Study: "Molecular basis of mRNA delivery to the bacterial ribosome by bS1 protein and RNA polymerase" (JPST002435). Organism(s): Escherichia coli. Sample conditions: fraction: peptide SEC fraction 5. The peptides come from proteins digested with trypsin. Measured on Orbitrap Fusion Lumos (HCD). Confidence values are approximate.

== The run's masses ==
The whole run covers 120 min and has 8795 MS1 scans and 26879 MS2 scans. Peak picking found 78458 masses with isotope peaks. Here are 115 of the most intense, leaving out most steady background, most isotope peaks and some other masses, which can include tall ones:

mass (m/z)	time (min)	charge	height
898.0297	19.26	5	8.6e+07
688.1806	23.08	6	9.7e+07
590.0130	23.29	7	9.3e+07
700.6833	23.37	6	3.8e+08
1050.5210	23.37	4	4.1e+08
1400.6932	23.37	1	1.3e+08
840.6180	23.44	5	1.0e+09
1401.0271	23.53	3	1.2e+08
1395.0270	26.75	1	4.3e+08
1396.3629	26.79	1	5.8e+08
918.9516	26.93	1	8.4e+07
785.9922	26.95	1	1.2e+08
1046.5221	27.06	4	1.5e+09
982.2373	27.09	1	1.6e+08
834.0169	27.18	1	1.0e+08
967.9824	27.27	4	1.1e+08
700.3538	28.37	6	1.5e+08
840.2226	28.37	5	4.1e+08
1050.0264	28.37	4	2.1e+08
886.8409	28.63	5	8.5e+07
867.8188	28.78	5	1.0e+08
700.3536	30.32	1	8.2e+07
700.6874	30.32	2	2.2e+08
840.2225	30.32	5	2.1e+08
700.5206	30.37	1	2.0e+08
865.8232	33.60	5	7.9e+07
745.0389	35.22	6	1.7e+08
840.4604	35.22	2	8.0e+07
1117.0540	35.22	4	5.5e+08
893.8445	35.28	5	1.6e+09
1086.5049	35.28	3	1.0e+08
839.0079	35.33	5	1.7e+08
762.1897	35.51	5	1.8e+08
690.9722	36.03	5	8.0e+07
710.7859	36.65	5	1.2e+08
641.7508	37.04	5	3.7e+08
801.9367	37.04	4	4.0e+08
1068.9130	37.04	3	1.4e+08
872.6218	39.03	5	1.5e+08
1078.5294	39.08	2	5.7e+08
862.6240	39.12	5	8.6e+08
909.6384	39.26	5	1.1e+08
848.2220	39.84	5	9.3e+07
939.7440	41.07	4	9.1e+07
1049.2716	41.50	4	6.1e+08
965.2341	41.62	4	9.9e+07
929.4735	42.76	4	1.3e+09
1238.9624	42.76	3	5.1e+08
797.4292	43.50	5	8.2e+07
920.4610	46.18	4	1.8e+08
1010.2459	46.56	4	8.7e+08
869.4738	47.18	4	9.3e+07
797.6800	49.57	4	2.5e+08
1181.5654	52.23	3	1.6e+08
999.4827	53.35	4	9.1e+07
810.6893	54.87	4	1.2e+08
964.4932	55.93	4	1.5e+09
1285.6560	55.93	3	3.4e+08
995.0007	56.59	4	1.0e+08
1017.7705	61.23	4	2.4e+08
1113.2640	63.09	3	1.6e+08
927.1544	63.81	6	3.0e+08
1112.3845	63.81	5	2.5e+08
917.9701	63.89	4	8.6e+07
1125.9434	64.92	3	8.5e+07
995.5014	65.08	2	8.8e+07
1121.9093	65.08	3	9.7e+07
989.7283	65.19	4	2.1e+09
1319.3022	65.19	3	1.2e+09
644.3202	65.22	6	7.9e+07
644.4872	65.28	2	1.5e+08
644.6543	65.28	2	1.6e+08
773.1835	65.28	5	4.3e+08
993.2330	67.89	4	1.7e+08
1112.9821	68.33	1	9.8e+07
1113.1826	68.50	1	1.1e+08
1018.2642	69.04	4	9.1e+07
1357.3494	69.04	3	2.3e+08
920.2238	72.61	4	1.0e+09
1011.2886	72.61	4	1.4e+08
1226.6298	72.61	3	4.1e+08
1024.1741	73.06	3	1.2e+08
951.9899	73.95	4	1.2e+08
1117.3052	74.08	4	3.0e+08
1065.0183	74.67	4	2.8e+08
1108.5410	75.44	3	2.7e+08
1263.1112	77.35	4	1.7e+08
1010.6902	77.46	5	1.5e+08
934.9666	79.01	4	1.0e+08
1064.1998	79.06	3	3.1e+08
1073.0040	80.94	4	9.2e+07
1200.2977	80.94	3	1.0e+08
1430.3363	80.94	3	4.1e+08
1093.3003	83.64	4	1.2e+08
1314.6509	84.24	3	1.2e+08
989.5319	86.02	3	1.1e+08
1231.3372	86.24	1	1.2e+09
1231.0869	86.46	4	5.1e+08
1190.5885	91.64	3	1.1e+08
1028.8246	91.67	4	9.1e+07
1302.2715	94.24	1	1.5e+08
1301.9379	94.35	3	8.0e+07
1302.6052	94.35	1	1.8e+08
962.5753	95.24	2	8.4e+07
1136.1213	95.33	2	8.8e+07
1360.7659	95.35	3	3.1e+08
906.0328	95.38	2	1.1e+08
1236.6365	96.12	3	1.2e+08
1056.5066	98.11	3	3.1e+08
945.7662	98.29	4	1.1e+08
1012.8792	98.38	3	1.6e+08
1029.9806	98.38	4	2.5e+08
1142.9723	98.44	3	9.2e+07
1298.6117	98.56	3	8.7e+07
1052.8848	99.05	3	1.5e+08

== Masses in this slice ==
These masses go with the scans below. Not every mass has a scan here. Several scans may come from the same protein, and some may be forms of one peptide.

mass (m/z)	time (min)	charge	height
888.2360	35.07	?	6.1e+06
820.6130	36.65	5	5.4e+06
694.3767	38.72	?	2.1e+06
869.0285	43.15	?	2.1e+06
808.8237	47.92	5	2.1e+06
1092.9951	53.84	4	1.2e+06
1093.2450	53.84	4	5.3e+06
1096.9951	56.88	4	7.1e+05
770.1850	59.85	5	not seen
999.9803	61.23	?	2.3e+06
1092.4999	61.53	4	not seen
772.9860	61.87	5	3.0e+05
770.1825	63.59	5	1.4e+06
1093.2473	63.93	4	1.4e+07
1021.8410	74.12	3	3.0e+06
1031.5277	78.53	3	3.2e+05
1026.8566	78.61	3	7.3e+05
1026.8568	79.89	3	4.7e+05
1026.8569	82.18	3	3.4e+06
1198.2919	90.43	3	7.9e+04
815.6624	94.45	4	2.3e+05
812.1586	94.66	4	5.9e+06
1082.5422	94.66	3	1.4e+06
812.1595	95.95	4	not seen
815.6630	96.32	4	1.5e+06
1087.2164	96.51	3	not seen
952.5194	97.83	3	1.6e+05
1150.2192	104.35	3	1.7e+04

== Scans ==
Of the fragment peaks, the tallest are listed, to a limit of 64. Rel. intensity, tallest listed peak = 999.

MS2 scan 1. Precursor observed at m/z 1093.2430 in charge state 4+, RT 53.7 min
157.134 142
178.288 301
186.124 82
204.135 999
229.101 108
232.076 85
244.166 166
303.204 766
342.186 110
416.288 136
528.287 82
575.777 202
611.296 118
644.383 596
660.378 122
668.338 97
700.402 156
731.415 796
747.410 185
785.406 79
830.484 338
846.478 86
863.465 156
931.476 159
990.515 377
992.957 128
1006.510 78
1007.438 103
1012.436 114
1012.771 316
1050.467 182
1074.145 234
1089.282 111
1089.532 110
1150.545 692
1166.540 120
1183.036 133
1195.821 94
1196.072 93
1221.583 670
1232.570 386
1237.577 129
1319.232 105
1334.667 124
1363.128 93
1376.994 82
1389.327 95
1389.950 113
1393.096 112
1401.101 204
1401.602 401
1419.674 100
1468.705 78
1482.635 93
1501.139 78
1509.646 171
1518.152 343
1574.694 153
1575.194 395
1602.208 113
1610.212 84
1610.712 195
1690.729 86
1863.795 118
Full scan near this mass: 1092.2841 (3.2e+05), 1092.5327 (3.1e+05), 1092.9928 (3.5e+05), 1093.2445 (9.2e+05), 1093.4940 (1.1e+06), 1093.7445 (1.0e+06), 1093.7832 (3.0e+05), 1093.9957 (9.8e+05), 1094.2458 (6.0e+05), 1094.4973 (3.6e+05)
Ion assignments: 186.124 y2-18, 204.135 y2, 229.101 int(PM), 232.076 int(AC[Carbamidomethyl]), 303.204 y3, 342.186 int(PMI), 416.288 y4, 575.777 y10^2, 611.296 y11^2, 644.383 y6, 731.415 y7, 785.406 b8-18, 830.484 y8, 931.476 b9, 990.515 y9, 1150.545 y10, 1221.583 y11, 1334.667 y12, 1401.101 b24^2, 1401.602 b24^2 M+1, 1482.635 b25^2, 1509.646 b26-17^2, 1518.152 b26^2, 1574.694 b27^2, 1575.194 b27^2 M+1, 1610.212 b28^2, 1610.712 b28^2 M+1
Suggested sequence: VSIDTSSLQYENDDLM[Oxidation]RPDFNNDDYAIAC[Carbamidomethyl]C[Carbamidomethyl]VSPMIVGK isolated at M+1 (very low)

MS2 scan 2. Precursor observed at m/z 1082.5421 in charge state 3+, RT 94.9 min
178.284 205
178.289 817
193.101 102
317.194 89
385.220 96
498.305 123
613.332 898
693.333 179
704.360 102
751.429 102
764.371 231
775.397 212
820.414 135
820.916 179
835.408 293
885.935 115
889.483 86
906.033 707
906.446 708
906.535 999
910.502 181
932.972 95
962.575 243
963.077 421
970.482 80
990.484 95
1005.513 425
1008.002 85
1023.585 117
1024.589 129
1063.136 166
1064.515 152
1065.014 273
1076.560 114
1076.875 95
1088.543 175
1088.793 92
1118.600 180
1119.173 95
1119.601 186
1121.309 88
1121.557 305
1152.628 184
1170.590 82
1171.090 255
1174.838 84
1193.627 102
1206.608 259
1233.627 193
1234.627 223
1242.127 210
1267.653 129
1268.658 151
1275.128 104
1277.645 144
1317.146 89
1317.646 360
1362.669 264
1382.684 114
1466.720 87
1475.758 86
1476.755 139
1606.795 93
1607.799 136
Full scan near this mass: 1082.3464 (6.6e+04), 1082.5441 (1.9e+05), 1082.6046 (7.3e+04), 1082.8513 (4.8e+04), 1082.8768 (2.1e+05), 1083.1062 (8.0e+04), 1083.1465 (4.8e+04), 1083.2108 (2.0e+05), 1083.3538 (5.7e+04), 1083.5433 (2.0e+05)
Ion assignments: 317.194 y3, 385.220 b3, 498.305 b4, 613.332 b5, 693.333 y6, 764.371 y7, 820.414 b14^2, 820.916 b14^2 M+1, 835.408 y8, 885.935 b15^2, 906.446 y9, 910.502 b8, 1005.513 y10, 1023.585 b9, 1024.589 b9 M+1, 1064.515 b18^2, 1065.014 b18^2 M+1, 1076.875 precursor-17^3, 1118.600 y11, 1119.601 y11 M+1, 1152.628 b10, 1170.590 b20^2, 1233.627 y12, 1234.627 y12 M+1, 1267.653 b11, 1268.658 b11 M+1, 1317.146 y24^2, 1362.669 y13, 1382.684 b12, 1475.758 y14, 1476.755 y14 M+1, 1606.795 y15, 1607.799 y15 M+1
Suggested sequence: RVEIDPSLLEDDKEMLEDLVAAAFNDAAR (high)

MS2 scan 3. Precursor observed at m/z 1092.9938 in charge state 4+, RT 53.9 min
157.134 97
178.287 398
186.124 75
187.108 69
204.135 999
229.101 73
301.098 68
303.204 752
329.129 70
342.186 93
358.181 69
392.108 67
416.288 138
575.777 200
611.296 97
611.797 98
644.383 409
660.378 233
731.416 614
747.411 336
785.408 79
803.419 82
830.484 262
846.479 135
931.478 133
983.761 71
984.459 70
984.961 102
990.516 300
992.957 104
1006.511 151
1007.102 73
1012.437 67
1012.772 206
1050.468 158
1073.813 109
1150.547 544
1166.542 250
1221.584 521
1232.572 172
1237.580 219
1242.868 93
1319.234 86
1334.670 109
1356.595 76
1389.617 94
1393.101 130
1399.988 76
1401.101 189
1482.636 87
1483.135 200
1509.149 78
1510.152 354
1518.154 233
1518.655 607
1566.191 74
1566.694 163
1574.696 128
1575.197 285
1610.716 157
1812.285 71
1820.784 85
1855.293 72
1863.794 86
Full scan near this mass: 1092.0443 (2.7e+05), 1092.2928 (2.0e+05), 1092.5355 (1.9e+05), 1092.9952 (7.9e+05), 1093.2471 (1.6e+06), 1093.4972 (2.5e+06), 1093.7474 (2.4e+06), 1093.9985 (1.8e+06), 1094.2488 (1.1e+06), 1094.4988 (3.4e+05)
Ion assignments: 186.124 y2-18, 187.108 b2, 204.135 y2, 229.101 int(PM), 303.204 y3, 342.186 int(PMI), 392.108 int(AC[Carbamidomethyl]C[Carbamidomethyl]), 416.288 y4, 575.777 y10^2, 611.296 y11^2, 611.797 y11^2 M+1, 644.383 y6, 731.416 y7, 785.408 b8-18, 803.419 b8, 830.484 y8, 931.478 b9, 990.516 y9, 1150.547 y10, 1221.584 y11, 1334.670 y12, 1401.101 b24^2, 1482.636 b25^2, 1483.135 b25^2 M+1, 1509.149 b26-18^2, 1518.154 b26^2, 1518.655 b26^2 M+1, 1566.191 b27-17^2, 1566.694 b27-17^2 M+1, 1574.696 b27^2, 1575.197 b27^2 M+1
Suggested sequence: VSIDTSSLQYENDDLM[Oxidation]RPDFNNDDYAIAC[Carbamidomethyl]C[Carbamidomethyl]VSPMIVGK (fairly high)

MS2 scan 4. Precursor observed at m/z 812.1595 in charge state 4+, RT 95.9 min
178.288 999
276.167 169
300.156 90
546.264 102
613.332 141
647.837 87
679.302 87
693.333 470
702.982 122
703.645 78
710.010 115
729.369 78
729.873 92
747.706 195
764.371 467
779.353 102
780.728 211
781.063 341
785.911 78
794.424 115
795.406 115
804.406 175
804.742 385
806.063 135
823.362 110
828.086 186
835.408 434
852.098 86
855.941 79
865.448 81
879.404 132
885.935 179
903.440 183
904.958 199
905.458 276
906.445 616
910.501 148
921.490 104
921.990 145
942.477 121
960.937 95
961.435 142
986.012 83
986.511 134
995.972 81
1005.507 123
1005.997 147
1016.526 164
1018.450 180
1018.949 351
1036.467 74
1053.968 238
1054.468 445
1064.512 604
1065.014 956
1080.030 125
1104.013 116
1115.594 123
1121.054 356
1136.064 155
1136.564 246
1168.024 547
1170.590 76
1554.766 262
The same neutral mass as scan 2, at another charge. Recurring here: scan 2's b15^2, b18^2, b20^2, y6, y7, y8, y9 and y10.
Ion assignments: 546.264 y5, 613.332 b5, 693.333 y6, 710.010 b18^3, 729.369 y14-18^2, 729.873 y14-17^2, 747.706 b19^3, 764.371 y7, 780.728 b20^3, 781.063 b20^3 M+1, 804.406 b21^3, 804.742 b21^3 M+1, 828.086 b22^3, 835.408 y8, 885.935 b15^2, 906.445 y9, 910.501 b8, 942.477 b16^2, 1005.507 y10, 1064.512 b18^2, 1065.014 b18^2 M+1, 1121.054 b19^2, 1170.590 b20^2
Suggested sequence: RVEIDPSLLEDDKEMLEDLVAAAFNDAAR (fairly high)

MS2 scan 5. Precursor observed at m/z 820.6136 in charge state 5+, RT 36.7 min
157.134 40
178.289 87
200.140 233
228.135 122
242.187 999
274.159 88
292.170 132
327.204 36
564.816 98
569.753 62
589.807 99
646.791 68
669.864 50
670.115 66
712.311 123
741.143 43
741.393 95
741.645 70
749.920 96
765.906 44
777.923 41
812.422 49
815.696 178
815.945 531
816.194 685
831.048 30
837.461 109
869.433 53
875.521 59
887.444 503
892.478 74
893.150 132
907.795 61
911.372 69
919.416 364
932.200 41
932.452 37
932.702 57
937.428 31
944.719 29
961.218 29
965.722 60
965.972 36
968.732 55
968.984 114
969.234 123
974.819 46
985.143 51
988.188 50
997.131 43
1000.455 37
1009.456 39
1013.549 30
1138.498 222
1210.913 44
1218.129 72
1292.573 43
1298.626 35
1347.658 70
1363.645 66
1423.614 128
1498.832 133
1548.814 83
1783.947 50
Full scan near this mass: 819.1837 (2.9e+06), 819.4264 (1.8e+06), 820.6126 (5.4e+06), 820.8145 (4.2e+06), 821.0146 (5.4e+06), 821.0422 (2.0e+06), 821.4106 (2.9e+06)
Ion assignments: 200.140 a2, 228.135 b2, 327.204 b3, 569.753 b10^2, 646.791 b12^2, 712.311 b13^2, 1009.456 b9, 1138.498 b10, 1292.573 b12, 1298.626 b23^2, 1423.614 b13
Suggested sequence: NIVDGNHQMEPGMP[Oxidation]ESFNVLLKEIRSLGINIELEDE isolated at M+3 (low); NIVDGNHQMEPGM[Oxidation]PESFNVLLKEIRSLGINIELEDE isolated at M+3 (very low)
These differ only in where the modification sits.

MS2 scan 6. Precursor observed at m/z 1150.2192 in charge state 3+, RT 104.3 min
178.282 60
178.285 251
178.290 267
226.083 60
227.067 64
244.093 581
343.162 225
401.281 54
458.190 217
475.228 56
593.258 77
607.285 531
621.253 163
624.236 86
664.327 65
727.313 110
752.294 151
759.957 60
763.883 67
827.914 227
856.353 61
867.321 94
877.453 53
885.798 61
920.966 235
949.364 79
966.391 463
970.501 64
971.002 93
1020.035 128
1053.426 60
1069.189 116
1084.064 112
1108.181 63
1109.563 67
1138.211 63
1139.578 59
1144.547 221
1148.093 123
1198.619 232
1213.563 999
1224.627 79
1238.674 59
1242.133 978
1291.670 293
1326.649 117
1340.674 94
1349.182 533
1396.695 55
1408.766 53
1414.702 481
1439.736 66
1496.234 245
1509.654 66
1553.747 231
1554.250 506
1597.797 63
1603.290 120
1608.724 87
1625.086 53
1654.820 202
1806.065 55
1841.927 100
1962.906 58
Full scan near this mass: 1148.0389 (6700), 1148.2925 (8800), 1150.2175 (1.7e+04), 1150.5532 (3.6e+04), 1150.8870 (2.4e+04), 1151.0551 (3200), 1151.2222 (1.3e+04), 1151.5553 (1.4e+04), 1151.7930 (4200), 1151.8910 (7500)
Ion assignments: 226.083 b2-18, 227.067 b2-17, 244.093 b2, 343.162 b3, 458.190 b4, 475.228 y4, 593.258 a5, 607.285 y10^2, 621.253 b5, 727.313 y6, 752.294 b6, 763.883 y13^2, 827.914 y15^2, 856.353 y7, 867.321 b7, 877.453 y16^2, 920.966 y17^2, 949.364 b8-17, 966.391 b8, 970.501 y18^2, 971.002 y18^2 M+1, 1020.035 y19^2, 1053.426 b9, 1069.189 y29^3, 1084.064 y20^2, 1139.578 y21-17^2, 1144.547 precursor-17^3, 1148.093 y21^2, 1198.619 y22^2, 1213.563 y10, 1242.133 y23^2, 1291.670 y24^2, 1326.649 y11, 1340.674 y25-17^2, 1349.182 y25^2, 1414.702 y26^2, 1439.736 y12, 1496.234 y27^2, 1509.654 b13, 1553.747 y28^2, 1554.250 y28^2 M+1, 1597.797 y14, 1603.290 y29^2, 1608.724 b14, 1654.820 y15
Suggested sequence: DQVDYMDVSTQQVVSVGASLIPFLEHDDANR (high)

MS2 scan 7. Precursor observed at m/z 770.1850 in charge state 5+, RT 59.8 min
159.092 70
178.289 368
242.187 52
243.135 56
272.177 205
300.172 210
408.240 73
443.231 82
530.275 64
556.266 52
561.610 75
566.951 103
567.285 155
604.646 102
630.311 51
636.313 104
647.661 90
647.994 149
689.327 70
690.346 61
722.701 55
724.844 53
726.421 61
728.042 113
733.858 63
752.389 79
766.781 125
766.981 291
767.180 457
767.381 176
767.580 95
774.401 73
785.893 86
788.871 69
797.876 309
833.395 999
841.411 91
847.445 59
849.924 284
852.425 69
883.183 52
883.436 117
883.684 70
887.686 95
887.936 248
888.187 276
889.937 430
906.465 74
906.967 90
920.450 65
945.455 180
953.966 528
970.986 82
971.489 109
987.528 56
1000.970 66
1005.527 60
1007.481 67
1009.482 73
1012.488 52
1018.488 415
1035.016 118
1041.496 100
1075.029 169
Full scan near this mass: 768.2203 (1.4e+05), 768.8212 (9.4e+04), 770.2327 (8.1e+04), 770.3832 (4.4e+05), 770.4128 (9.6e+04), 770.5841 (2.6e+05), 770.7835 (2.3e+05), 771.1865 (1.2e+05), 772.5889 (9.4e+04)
Ion assignments: 159.092 imm(W), 242.187 int(LK), 243.135 int(LE), 272.177 a2, 300.172 b2, 443.231 b3, 530.275 y8^2, 636.313 y15^3, 689.327 y5, 724.844 y11-17^2, 726.421 b6, 766.781 precursor-17^5, 766.981 precursor-17^5 M+1, 767.180 precursor-17^5 M+2, 767.381 precursor-17^5 M+3, 785.893 b13^2, 788.871 y12-18^2, 797.876 y12^2, 833.395 y13^2, 841.411 b14-17^2, 849.924 b14^2, 889.937 y14^2, 906.465 b15^2, 906.967 b15^2 M+1, 945.455 y15-17^2, 953.966 y15^2, 970.986 b16^2, 971.489 b16^2 M+1, 1007.481 y24^3, 1009.482 y16-18^2, 1018.488 y16^2, 1035.016 b17^2, 1075.029 y17^2
Suggested sequence: WLE[Methyl]LGLTDEEKQNQLEQLAEQYDELKHEFEK (low)

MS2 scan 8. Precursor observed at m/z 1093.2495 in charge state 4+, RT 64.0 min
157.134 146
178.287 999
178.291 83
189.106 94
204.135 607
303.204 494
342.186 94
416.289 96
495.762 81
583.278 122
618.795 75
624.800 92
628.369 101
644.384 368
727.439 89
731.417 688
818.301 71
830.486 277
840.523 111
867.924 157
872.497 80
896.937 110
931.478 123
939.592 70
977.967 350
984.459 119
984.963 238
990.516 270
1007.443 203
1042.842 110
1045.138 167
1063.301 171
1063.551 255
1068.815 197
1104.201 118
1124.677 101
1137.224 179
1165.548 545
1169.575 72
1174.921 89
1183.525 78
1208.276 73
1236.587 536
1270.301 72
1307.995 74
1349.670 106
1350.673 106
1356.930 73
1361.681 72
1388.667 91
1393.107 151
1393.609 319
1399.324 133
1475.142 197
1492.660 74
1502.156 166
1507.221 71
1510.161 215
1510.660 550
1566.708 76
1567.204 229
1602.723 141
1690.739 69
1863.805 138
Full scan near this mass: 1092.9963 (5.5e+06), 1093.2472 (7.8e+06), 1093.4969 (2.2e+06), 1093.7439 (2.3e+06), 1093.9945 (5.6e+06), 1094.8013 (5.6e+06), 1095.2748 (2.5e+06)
Ion assignments: 204.135 y2, 303.204 y3, 342.186 int(PMI), 416.289 y4, 495.762 y9^2, 644.384 y6, 731.417 y7, 830.486 y8, 931.478 b9, 990.516 y9, 1863.805 b32^2
Suggested sequence: VSIDTSSLQYENDDLM[Oxidation]R[Deamidated]PDFNNDDYAIAC[Carbamidomethyl]C[Carbamidomethyl]VSPMIVGK (very low); VSIDTSSLQYEN[Deamidated]DDLMRPDFNNDDYAIAC[Carbamidomethyl]C[Carbamidomethyl]VSPM[Oxidation]IVGK (very low); VSIDTSSLQYENDDLMRPDFN[Deamidated]NDDYAIAC[Carbamidomethyl]C[Carbamidomethyl]VSPM[Oxidation]IVGK (very low)
These differ only in where the modification sits.

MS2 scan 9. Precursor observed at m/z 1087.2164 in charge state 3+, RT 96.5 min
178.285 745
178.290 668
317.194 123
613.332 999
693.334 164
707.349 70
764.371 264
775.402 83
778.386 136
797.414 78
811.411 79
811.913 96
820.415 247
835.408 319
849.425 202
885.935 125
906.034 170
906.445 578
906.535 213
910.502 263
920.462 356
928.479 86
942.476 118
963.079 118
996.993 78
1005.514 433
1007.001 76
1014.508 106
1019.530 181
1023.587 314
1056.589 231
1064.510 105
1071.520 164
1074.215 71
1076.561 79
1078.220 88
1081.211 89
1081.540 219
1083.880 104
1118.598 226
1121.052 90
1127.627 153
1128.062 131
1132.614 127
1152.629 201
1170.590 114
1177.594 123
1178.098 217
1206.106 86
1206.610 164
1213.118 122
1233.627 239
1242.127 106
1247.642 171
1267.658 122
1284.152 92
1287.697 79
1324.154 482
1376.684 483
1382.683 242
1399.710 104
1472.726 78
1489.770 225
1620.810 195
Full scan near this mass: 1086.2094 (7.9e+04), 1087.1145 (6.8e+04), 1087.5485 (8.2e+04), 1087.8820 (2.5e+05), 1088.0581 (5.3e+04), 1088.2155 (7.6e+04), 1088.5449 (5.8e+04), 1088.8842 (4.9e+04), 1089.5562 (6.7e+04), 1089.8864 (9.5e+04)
Compared with scan 4, this peptide measures about 14.02 Da heavier. Shared peaks include that scan's b8, b15^2, b16^2, y6, y7, y8, y9 and y10. Moved by the same mass, divided by the ion's charge: scan 4's b18^2 to 1071.520, b19^2 to 1128.062, b20^2 to 1177.594.
Ion assignments: 317.194 y3, 613.332 b5, 693.334 y6, 764.371 y7, 797.414 b7, 811.411 b14-18^2, 811.913 b14-18^2 M+1, 820.415 b14^2, 835.408 y8, 885.935 b15^2, 906.445 y9, 910.502 b8, 942.476 b16^2, 996.993 y18^2, 1005.514 y10, 1007.001 b17^2, 1023.587 b9, 1071.520 b18^2, 1081.211 precursor-18^3, 1081.540 precursor-17^3, 1118.598 y11, 1128.062 b19^2, 1152.629 b10, 1177.594 b20^2, 1178.098 b20^2 M+1, 1213.118 b21^2, 1247.642 y12, 1267.658 b11, 1284.152 b23^2, 1324.154 y24^2, 1376.684 y13, 1382.683 b12, 1489.770 y14, 1620.810 y15
Suggested sequence: RVEIDPSLLEDDKEMLED[Methyl]LVAAAFNDAAR (medium); RVEIDPSLLEDDKEMLE[Methyl]DLVAAAFNDAAR (very low)
These differ only in where the modification sits.

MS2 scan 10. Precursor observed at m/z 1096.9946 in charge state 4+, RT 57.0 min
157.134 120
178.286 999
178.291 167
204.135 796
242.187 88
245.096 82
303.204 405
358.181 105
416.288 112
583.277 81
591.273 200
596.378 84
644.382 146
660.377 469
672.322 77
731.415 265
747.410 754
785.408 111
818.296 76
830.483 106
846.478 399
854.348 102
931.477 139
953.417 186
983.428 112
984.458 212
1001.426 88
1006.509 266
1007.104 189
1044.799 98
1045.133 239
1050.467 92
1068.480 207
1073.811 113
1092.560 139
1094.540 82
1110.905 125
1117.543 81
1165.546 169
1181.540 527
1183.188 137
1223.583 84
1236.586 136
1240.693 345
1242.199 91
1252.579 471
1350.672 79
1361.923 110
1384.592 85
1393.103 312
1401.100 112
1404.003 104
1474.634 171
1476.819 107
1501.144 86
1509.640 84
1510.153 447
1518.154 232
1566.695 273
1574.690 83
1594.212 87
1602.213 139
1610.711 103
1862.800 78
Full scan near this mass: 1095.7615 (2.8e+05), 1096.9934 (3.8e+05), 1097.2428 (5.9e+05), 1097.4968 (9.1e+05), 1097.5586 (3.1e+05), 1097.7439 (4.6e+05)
Against scan 3, the neutral mass is about 16.00 Da heavier. Recurring here: that scan's b9, b24^2, b26^2, b27^2, y2, y3 and y4. Moved by the same mass: scan 3's y6 to 660.377, y7 to 747.410, y8 to 846.478, y9 to 1006.509, y12 to 1350.672.
Ion assignments: 204.135 y2, 303.204 y3, 358.181 int(PM[Oxidation]I), 416.288 y4, 596.378 y6-64, 660.377 y6, 672.322 b7-18, 747.410 y7, 785.408 b8-18, 846.478 y8, 931.477 b9, 1006.509 y9, 1050.467 y36^4, 1094.540 b10, 1223.583 b11, 1350.672 y12, 1401.100 b24^2, 1509.640 b26-17^2, 1518.154 b26^2, 1574.690 b27^2
Suggested sequence: VSIDTSSLQYENDDLM[Oxidation]RPDFNNDDYAIAC[Carbamidomethyl]C[Carbamidomethyl]VSPM[Oxidation]IVGK (fairly high)

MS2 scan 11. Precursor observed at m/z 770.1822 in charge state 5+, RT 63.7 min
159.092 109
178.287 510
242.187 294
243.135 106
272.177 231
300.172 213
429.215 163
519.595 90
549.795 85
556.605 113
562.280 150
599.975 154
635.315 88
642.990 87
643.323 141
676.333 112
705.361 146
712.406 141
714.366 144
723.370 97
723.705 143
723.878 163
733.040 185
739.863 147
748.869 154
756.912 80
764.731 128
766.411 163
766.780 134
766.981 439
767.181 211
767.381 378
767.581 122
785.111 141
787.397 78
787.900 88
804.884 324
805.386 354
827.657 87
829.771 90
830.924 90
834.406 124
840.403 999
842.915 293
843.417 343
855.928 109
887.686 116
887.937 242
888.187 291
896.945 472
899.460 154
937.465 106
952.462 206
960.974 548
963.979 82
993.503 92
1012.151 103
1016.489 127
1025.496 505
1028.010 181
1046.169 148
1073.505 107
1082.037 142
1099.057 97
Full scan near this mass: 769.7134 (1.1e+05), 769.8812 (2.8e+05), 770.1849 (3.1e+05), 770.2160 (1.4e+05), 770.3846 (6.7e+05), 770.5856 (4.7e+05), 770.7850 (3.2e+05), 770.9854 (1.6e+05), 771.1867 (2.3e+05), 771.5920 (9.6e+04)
Ion assignments: no assignments
Suggested sequence: no peptide assigned

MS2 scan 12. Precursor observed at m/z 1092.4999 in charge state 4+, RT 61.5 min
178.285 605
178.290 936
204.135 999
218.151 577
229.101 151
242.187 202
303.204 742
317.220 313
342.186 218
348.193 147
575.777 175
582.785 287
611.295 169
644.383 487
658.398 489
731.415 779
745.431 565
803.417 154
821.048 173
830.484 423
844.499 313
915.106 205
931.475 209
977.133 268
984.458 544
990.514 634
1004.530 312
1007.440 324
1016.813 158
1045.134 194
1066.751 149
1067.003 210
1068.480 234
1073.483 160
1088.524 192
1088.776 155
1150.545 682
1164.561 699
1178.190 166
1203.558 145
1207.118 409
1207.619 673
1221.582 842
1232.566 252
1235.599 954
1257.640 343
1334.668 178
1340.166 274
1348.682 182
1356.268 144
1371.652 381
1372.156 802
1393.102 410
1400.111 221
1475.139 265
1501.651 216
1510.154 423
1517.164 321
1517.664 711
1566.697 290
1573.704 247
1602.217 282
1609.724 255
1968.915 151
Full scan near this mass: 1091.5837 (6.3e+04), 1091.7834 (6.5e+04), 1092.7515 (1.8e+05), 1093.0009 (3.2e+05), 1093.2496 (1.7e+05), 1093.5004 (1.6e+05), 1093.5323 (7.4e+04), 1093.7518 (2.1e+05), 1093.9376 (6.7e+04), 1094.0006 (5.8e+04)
Ion assignments: no assignments
Suggested sequence: no reliable match

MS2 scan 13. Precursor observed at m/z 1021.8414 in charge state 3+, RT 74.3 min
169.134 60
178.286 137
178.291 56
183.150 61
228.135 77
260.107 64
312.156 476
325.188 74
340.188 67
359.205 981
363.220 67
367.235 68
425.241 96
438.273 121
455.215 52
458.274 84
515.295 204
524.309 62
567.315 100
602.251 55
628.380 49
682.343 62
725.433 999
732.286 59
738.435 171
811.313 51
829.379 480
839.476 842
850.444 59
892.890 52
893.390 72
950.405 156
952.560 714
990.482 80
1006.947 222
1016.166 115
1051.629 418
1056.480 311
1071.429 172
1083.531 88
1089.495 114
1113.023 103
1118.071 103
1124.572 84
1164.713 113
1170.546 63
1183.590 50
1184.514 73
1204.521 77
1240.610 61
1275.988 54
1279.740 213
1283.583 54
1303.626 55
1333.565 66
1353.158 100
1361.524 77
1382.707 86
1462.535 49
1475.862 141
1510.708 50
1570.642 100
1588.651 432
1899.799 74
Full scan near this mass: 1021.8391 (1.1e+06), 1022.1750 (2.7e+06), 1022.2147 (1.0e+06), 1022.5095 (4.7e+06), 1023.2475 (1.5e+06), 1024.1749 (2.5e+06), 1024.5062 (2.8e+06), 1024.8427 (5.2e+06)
Ion assignments: 228.135 b2, 312.156 int(PVD), 325.188 b3, 340.188 int(PIE), 359.205 y3, 363.220 y7^2, 367.235 int(PLGV), 425.241 int(PVDI), 438.273 b4, 455.215 int(PIED), 458.274 y4, 515.295 y5, 524.309 int(PVDIV), 567.315 b5, 602.251 int(PIEDM[Oxidation]), 628.380 y6, 682.343 b6, 725.433 y7, 738.435 y14^2, 829.379 b7, 839.476 y8, 952.560 y9, 1016.166 precursor-17^3, 1051.629 y10, 1089.495 b9, 1118.071 y21^2, 1164.713 y11, 1204.521 b10, 1279.740 y12, 1333.565 b11, 1475.862 y14, 1570.642 b14-18, 1588.651 b14, 1899.799 b17
Suggested sequence: INPIEDM[Oxidation]PYDEN[Ammonia-loss]GTPVDIVLNPLGVPSR (medium)

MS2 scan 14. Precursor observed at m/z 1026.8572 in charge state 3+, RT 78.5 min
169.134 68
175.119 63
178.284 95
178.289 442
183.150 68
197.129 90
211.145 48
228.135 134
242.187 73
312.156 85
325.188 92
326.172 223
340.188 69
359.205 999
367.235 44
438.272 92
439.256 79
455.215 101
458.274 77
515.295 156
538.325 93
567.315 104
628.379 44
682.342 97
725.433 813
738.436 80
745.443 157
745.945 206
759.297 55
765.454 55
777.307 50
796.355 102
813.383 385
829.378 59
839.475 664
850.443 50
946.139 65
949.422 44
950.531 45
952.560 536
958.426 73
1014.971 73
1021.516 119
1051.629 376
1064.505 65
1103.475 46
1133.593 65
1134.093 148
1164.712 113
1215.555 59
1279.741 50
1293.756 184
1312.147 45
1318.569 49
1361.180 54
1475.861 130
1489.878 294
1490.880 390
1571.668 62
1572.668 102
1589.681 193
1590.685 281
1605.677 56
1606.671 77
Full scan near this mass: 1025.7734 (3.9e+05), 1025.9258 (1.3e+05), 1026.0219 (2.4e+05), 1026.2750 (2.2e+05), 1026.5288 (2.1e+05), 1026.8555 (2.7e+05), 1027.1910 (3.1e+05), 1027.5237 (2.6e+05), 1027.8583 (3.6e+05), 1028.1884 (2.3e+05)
Ion assignments: no assignments
Suggested sequence: no peptide assigned

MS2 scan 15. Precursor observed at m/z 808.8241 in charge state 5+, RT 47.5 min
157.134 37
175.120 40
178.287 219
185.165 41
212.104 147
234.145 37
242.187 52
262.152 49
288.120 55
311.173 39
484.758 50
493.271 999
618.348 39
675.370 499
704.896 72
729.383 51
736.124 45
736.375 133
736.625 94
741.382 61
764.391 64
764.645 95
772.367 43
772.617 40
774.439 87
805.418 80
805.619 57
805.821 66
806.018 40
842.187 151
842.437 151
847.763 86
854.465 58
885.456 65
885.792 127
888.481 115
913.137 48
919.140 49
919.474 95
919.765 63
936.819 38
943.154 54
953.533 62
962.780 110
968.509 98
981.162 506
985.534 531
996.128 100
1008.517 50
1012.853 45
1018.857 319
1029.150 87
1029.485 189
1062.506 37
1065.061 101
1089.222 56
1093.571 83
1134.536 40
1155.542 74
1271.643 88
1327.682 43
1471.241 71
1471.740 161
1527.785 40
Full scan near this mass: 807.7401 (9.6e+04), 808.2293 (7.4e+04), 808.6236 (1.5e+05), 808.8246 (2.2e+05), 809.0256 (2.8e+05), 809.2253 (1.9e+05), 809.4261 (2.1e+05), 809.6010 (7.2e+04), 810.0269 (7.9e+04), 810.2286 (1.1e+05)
Ion assignments: 212.104 int(PN), 234.145 y2, 242.187 int(KL), 288.120 int(TAD), 311.173 int(PNV), 484.758 y10-17^2, 493.271 y10^2, 618.348 y6, 675.370 y7, 729.383 b6, 774.439 y8, 805.418 precursor-17^5, 805.619 precursor-17^5 M+1, 805.821 precursor-17^5 M+2, 806.018 precursor-17^5 M+3, 885.792 b23^3, 888.481 y9, 919.474 b24^3, 943.154 b25^3, 968.509 y10-17, 981.162 y28^3, 985.534 y10, 1018.857 y29^3, 1271.643 b22^2, 1471.241 y28^2, 1471.740 b26^2, 1527.785 y29^2
Suggested sequence: FTTIH[Oxidation]IQELAC[Carbamidomethyl]VSRDTKLGPEEITADIPNVGEAALSK (very low)

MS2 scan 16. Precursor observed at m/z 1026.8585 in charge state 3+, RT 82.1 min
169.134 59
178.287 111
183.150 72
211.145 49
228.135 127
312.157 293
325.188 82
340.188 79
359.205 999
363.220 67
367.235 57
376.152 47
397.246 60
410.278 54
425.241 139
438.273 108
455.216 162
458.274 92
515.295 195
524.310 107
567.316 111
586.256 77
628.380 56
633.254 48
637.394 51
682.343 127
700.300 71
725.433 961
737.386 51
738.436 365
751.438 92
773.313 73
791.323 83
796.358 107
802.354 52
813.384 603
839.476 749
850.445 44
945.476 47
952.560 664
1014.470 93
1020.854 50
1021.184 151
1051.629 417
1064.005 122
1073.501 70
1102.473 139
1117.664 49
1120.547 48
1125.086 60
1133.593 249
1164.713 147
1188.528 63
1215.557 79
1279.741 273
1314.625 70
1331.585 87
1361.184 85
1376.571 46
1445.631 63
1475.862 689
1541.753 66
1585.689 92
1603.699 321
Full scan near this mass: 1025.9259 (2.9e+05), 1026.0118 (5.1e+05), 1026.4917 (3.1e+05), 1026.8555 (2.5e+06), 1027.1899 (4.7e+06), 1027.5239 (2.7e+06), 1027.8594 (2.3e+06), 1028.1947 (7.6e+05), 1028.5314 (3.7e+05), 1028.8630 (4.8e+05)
Ion assignments: 183.150 int(PI-28), 211.145 int(PI), 228.135 b2, 312.157 int(PVD), 325.188 b3, 340.188 int(PIE), 359.205 y3, 363.220 y7^2, 367.235 int(PLGV), 376.152 int(PYD), 410.278 a4, 425.241 int(PVDI), 438.273 b4, 455.216 int(PIED), 458.274 y4, 515.295 y5, 524.310 int(PVDIV), 567.316 b5, 586.256 int(PIEDM), 628.380 y6, 633.254 int(PYDE[Methyl]N), 637.394 int(PVDIVL), 682.343 b6, 725.433 y7, 738.436 y14^2, 796.358 b7-17, 813.384 b7, 839.476 y8, 952.560 y9, 1020.854 precursor-18^3, 1021.184 precursor-17^3, 1051.629 y10, 1073.501 b9, 1125.086 y21-17^2, 1133.593 y21^2, 1164.713 y11, 1188.528 b10, 1279.741 y12, 1331.585 b11, 1445.631 b12, 1475.862 y14, 1585.689 b14-18, 1603.699 b14
Suggested sequence: INPIEDMPYDE[Methyl]NGTPVDIVLNPLGVPSR (fairly high)

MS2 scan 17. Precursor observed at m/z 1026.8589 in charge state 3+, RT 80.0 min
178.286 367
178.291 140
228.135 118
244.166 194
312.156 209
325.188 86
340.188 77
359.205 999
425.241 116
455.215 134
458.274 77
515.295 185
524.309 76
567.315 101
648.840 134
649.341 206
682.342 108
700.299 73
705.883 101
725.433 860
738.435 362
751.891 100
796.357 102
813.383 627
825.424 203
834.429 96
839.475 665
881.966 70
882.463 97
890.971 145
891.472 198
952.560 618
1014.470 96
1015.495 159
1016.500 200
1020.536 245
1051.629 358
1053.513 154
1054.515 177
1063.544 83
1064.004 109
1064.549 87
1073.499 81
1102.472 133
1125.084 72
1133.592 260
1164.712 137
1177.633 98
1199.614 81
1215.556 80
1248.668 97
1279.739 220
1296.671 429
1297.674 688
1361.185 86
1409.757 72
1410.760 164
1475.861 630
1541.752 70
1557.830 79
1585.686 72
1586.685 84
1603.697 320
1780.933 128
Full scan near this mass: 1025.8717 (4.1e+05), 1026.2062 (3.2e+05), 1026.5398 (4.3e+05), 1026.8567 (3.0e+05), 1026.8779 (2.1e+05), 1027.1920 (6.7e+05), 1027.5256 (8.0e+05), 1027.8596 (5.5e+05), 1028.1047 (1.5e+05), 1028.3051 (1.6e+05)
Ion assignments: no assignments
Suggested sequence: unidentified

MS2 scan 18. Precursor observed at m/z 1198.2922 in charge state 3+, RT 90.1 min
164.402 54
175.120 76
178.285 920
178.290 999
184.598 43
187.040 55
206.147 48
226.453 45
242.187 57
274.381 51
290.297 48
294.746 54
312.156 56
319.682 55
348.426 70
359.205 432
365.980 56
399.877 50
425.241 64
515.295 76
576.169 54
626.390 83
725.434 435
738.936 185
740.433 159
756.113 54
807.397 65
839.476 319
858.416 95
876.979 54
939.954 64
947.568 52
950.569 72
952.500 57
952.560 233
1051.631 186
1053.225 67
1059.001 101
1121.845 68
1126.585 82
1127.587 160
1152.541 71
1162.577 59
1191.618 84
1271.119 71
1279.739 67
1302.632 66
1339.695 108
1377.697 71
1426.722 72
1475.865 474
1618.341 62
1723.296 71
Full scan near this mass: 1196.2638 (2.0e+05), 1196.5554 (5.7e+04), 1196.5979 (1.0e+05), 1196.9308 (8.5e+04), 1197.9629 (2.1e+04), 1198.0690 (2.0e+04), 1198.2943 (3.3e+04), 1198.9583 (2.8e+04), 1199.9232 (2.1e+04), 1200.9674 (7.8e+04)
Ion assignments: 175.120 y1, 242.187 a3, 312.156 int(PVD), 359.205 y3, 425.241 int(PVDI), 515.295 y5, 626.390 b6, 725.434 y7, 740.433 b7, 839.476 y8, 950.569 b9, 952.560 y9, 1051.631 y10, 1126.585 y21^2, 1279.739 y12, 1377.697 b25^2, 1475.865 y14
Suggested sequence: GVISK[Formyl]INPIEDM[Oxidation]PYDENGTPVDIVLNPLGVPSR (very low); [Formyl]-GVISKINPIEDM[Oxidation]PYDENGTPVDIVLNPLGVPSR (very low)
These differ only in where the modification sits.

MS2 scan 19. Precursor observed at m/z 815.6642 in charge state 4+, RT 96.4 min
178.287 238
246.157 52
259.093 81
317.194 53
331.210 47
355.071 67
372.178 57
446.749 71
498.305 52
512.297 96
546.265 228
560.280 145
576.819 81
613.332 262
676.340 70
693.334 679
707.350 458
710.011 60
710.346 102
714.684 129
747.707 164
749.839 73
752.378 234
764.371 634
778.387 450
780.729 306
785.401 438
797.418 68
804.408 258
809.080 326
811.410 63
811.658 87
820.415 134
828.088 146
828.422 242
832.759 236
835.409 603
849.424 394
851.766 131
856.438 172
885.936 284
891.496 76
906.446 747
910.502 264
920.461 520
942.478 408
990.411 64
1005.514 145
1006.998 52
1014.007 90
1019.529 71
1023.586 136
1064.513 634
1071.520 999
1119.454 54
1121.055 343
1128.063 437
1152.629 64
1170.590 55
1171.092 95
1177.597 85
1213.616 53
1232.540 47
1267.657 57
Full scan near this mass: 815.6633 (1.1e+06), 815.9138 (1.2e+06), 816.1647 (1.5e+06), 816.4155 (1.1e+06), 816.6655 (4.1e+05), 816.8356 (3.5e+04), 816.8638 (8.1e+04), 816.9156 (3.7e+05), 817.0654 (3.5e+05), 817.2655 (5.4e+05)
Compared with scan 4, the neutral mass is about 14.02 Da heavier. The peaks in common include scan 4's b15^2, b16^2, y5, y6, y7, y8, y9 and y10. Shifted by that mass, divided by the ion's charge: that scan's b18^2 to 1071.520, b18^3 to 714.684, b19^2 to 1128.063, b19^3 to 752.378, b20^2 to 1177.597.
Ion assignments: 246.157 y2, 259.093 int(E[Methyl]D), 317.194 y3, 372.178 int(LE[Methyl]D), 446.749 b8-18^2, 498.305 b4, 512.297 b9^2, 546.265 y5, 576.819 b10^2, 613.332 b5, 676.340 b17^3, 693.334 y6, 714.684 b18^3, 752.378 b19^3, 764.371 y7, 785.401 b20^3, 797.418 b7, 809.080 b21^3, 811.410 precursor-17^4, 811.658 precursor-17^4 M+1, 820.415 b14^2, 832.759 b22^3, 835.409 y8, 856.438 b23^3, 885.936 b15^2, 906.446 y9, 910.502 b8, 942.478 b16^2, 1005.514 y10, 1014.007 b17^2, 1023.586 b9, 1071.520 b18^2, 1128.063 b19^2, 1152.629 b10, 1177.597 b20^2, 1267.657 b11
Suggested sequence: RVEIDPSLLEDDKEMLE[Methyl]DLVAAAFNDAAR (low); RVEIDPSLLEDDKEMLED[Methyl]LVAAAFNDAAR (very low); RVEIDPSLLEDDKEMLEDLVAAAFND[Methyl]AAR (very low)
These differ only in where the modification sits.

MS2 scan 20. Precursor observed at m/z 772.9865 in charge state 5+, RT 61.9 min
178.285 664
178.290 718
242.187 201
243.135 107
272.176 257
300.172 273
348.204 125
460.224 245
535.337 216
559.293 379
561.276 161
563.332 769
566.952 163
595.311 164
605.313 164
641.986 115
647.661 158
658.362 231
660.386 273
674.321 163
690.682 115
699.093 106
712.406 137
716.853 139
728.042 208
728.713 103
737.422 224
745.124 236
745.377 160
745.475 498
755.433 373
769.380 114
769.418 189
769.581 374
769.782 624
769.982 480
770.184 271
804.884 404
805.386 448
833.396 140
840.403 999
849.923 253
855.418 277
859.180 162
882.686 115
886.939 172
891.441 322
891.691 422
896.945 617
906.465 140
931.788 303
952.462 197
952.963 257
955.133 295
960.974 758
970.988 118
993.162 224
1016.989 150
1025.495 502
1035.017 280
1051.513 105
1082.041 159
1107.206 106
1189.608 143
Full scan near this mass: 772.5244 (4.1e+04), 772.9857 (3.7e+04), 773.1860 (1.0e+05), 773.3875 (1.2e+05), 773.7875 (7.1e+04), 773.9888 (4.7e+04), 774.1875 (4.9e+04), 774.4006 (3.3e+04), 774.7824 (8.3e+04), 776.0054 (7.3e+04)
Ion assignments: no assignments
Suggested sequence: none found

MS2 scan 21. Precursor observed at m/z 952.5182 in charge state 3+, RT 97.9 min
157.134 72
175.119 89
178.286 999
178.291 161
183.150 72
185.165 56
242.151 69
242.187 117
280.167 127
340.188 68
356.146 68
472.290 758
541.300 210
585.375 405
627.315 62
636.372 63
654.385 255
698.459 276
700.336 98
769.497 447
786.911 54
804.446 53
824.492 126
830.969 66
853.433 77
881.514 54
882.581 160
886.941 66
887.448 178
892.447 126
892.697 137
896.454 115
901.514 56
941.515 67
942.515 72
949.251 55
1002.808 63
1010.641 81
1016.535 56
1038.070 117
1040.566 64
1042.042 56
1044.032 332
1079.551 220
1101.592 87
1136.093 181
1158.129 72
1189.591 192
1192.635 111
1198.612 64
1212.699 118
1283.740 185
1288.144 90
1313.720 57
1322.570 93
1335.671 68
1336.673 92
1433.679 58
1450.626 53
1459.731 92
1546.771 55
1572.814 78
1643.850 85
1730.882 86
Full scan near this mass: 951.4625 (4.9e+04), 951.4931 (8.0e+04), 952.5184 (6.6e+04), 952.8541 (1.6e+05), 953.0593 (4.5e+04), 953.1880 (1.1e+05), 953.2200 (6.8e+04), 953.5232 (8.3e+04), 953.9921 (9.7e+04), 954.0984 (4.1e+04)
Ion assignments: 175.119 y1, 242.151 int(QL), 472.290 y4, 541.300 b6, 585.375 y5, 636.372 b7-18, 654.385 b7, 698.459 y6, 769.497 y7, 824.492 b9, 881.514 b10, 882.581 y8, 1010.641 y9, 1016.535 y19^2, 1101.592 y21^2, 1158.129 y22^2, 1198.612 b13, 1212.699 y11, 1283.740 y12, 1459.731 b15, 1572.814 b16, 1643.850 b17, 1730.882 b18
Suggested sequence: SGSPLVIGLGMGENFIASDQLALLPVTR (high)

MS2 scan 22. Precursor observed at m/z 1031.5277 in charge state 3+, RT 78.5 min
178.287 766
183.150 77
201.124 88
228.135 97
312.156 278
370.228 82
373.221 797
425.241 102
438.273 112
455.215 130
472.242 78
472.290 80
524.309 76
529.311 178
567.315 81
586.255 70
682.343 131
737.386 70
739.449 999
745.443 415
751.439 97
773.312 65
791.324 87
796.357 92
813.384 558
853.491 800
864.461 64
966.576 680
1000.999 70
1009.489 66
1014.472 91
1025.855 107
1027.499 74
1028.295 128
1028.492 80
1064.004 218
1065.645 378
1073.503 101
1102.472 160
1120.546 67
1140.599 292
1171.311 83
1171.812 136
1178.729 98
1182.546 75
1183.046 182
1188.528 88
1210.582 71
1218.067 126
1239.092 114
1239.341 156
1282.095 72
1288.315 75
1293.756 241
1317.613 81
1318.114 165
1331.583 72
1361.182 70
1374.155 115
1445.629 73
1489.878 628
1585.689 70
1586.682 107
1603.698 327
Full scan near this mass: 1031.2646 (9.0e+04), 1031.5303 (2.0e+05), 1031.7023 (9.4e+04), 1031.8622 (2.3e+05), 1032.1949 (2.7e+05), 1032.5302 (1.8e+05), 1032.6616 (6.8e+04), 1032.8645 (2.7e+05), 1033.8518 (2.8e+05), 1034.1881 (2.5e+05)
Relative to scan 16, this peptide measures about 14.01 Da heavier. Recurring here: scan 16's b5, b6, b7, b9, b10, b11, b12 and b14. Shifted by that mass, divided by the ion's charge: scan 16's y3 to 373.221, y4 to 472.290, y5 to 529.311, y7 to 739.449, y7^2 to 370.228.
Ion assignments: 228.135 b2, 312.156 int(PVD), 370.228 y7^2, 373.221 y3, 425.241 int(PVDI), 438.273 b4, 455.215 int(PIED), 472.290 y4, 524.309 int(PVDIV), 529.311 y5, 567.315 b5, 586.255 int(PIEDM), 682.343 b6, 739.449 y7, 745.443 y14^2, 796.357 b7-17, 813.384 b7, 853.491 y8, 966.576 y9, 1025.855 precursor-17^3, 1065.645 y10, 1073.503 b9, 1140.599 y21^2, 1178.729 y11, 1188.528 b10, 1293.756 y12, 1331.583 b11, 1445.629 b12, 1489.878 y14, 1585.689 b14-18, 1586.682 b14-17, 1603.698 b14
Suggested sequence: INPIEDMPYDE[Methyl]NGTPVDIVLNPLGVPSR[Methyl] (fairly high)

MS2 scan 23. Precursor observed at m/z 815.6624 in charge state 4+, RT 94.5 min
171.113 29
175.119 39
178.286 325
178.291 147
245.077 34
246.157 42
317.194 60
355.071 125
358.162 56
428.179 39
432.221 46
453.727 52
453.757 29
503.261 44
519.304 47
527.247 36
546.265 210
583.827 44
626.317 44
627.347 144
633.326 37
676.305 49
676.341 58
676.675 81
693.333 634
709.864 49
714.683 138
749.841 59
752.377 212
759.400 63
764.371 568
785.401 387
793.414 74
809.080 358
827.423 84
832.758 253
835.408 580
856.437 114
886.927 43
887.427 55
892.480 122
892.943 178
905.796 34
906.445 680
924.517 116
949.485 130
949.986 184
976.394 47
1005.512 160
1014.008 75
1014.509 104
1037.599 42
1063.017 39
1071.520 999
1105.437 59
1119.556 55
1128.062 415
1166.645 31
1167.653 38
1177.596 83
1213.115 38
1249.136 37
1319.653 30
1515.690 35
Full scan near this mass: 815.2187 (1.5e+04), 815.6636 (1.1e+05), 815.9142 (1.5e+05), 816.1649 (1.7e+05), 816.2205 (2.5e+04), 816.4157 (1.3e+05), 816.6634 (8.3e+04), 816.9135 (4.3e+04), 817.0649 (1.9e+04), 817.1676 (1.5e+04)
Ion assignments: 171.113 int(VA), 175.119 y1, 245.077 int(ED), 246.157 y2, 317.194 y3, 358.162 int(LED), 432.221 y4, 453.727 y9^2, 453.757 b8-18^2, 503.261 y10^2, 519.304 b9^2, 546.265 y5, 583.827 b10^2, 627.347 b5, 633.326 b16^3, 676.305 y6-17, 676.341 b17^3, 676.675 b17^3 M+1, 693.333 y6, 714.683 b18^3, 752.377 b19^3, 764.371 y7, 785.401 b20^3, 809.080 b21^3, 827.423 b14^2, 832.758 b22^3, 835.408 y8, 856.437 b23^3, 892.943 b15^2, 906.445 y9, 924.517 b8, 949.485 b16^2, 949.986 b16^2 M+1, 1005.512 y10, 1014.008 b17^2, 1014.509 b17^2 M+1, 1037.599 b9, 1071.520 b18^2, 1119.556 b19-17^2, 1128.062 b19^2, 1166.645 b10, 1167.653 b10 M+1, 1177.596 b20^2, 1213.115 b21^2
Suggested sequence: RVE[Methyl]IDPSLLEDDKEMLEDLVAAAFNDAAR (low); R[Methyl]VEIDPSLLEDDKEMLEDLVAAAFNDAAR (very low); RVEID[Methyl]PSLLEDDKEMLEDLVAAAFNDAAR (very low)
These differ only in where the modification sits.

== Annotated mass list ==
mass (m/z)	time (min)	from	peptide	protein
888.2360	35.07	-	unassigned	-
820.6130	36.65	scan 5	NIVDGNHQMEPGMP[Oxidation]ESFNVLLKEIRSLGINIELEDE isolated at M+3 (uncertain)	rpoB, if the peptide is right
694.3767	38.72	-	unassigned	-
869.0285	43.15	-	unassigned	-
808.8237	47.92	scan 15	FTTIH[Oxidation]IQELAC[Carbamidomethyl]VSRDTKLGPEEITADIPNVGEAALSK (only a guess)	rpoB, if the peptide is right
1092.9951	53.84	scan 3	VSIDTSSLQYENDDLM[Oxidation]RPDFNNDDYAIAC[Carbamidomethyl]C[Carbamidomethyl]VSPMIVGK	pflB
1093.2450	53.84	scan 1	VSIDTSSLQYENDDLM[Oxidation]RPDFNNDDYAIAC[Carbamidomethyl]C[Carbamidomethyl]VSPMIVGK isolated at M+1 (only a guess)	pflB, if the peptide is right
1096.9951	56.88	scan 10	VSIDTSSLQYENDDLM[Oxidation]RPDFNNDDYAIAC[Carbamidomethyl]C[Carbamidomethyl]VSPM[Oxidation]IVGK	pflB
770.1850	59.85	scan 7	WLE[Methyl]LGLTDEEKQNQLEQLAEQYDELKHEFEK (only a guess)	rpoB, if the peptide is right
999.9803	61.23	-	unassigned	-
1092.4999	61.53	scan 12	unassigned	-
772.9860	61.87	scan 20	unassigned	-
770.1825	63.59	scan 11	unassigned	-
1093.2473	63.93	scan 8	VSIDTSSLQYENDDLM[Oxidation]R[Deamidated]PDFNNDDYAIAC[Carbamidomethyl]C[Carbamidomethyl]VSPMIVGK (only a guess)	pflB, if the peptide is right
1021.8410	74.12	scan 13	INPIEDM[Oxidation]PYDEN[Ammonia-loss]GTPVDIVLNPLGVPSR (uncertain)	rpoB, if the peptide is right
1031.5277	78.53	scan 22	INPIEDMPYDE[Methyl]NGTPVDIVLNPLGVPSR[Methyl]	rpoB
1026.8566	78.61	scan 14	unassigned	-
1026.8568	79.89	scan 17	unassigned	-
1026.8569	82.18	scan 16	INPIEDMPYDE[Methyl]NGTPVDIVLNPLGVPSR	rpoB
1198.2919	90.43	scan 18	GVISK[Formyl]INPIEDM[Oxidation]PYDENGTPVDIVLNPLGVPSR (only a guess)	rpoB, if the peptide is right
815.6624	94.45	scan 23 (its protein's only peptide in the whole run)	RVE[Methyl]IDPSLLEDDKEMLEDLVAAAFNDAAR (site uncertain)	ybaB (rests on one peptide)
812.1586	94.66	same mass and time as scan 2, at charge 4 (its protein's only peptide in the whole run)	RVEIDPSLLEDDKEMLEDLVAAAFNDAAR	ybaB (rests on one peptide)
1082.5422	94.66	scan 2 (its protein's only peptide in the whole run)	RVEIDPSLLEDDKEMLEDLVAAAFNDAAR	ybaB (rests on one peptide)
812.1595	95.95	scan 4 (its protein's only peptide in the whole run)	RVEIDPSLLEDDKEMLEDLVAAAFNDAAR	ybaB (rests on one peptide)
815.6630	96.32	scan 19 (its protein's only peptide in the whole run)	RVEIDPSLLEDDKEMLE[Methyl]DLVAAAFNDAAR (site uncertain)	ybaB (rests on one peptide)
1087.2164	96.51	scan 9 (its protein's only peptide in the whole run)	RVEIDPSLLEDDKEMLED[Methyl]LVAAAFNDAAR (uncertain)	ybaB, if the peptide is right (rests on one peptide)
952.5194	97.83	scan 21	SGSPLVIGLGMGENFIASDQLALLPVTR	glmS
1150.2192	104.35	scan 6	DQVDYMDVSTQQVVSVGASLIPFLEHDDANR	rpoB

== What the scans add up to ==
- Scans 6, 16 and 22: 2 peptides of DNA-directed RNA polymerase subunit beta (rpoB, P0A8V4). These scans cover residues 648-678 and 1079-1106 of its 1342 residues. Scans 5, 7, 13, 15 and 18 may belong here too.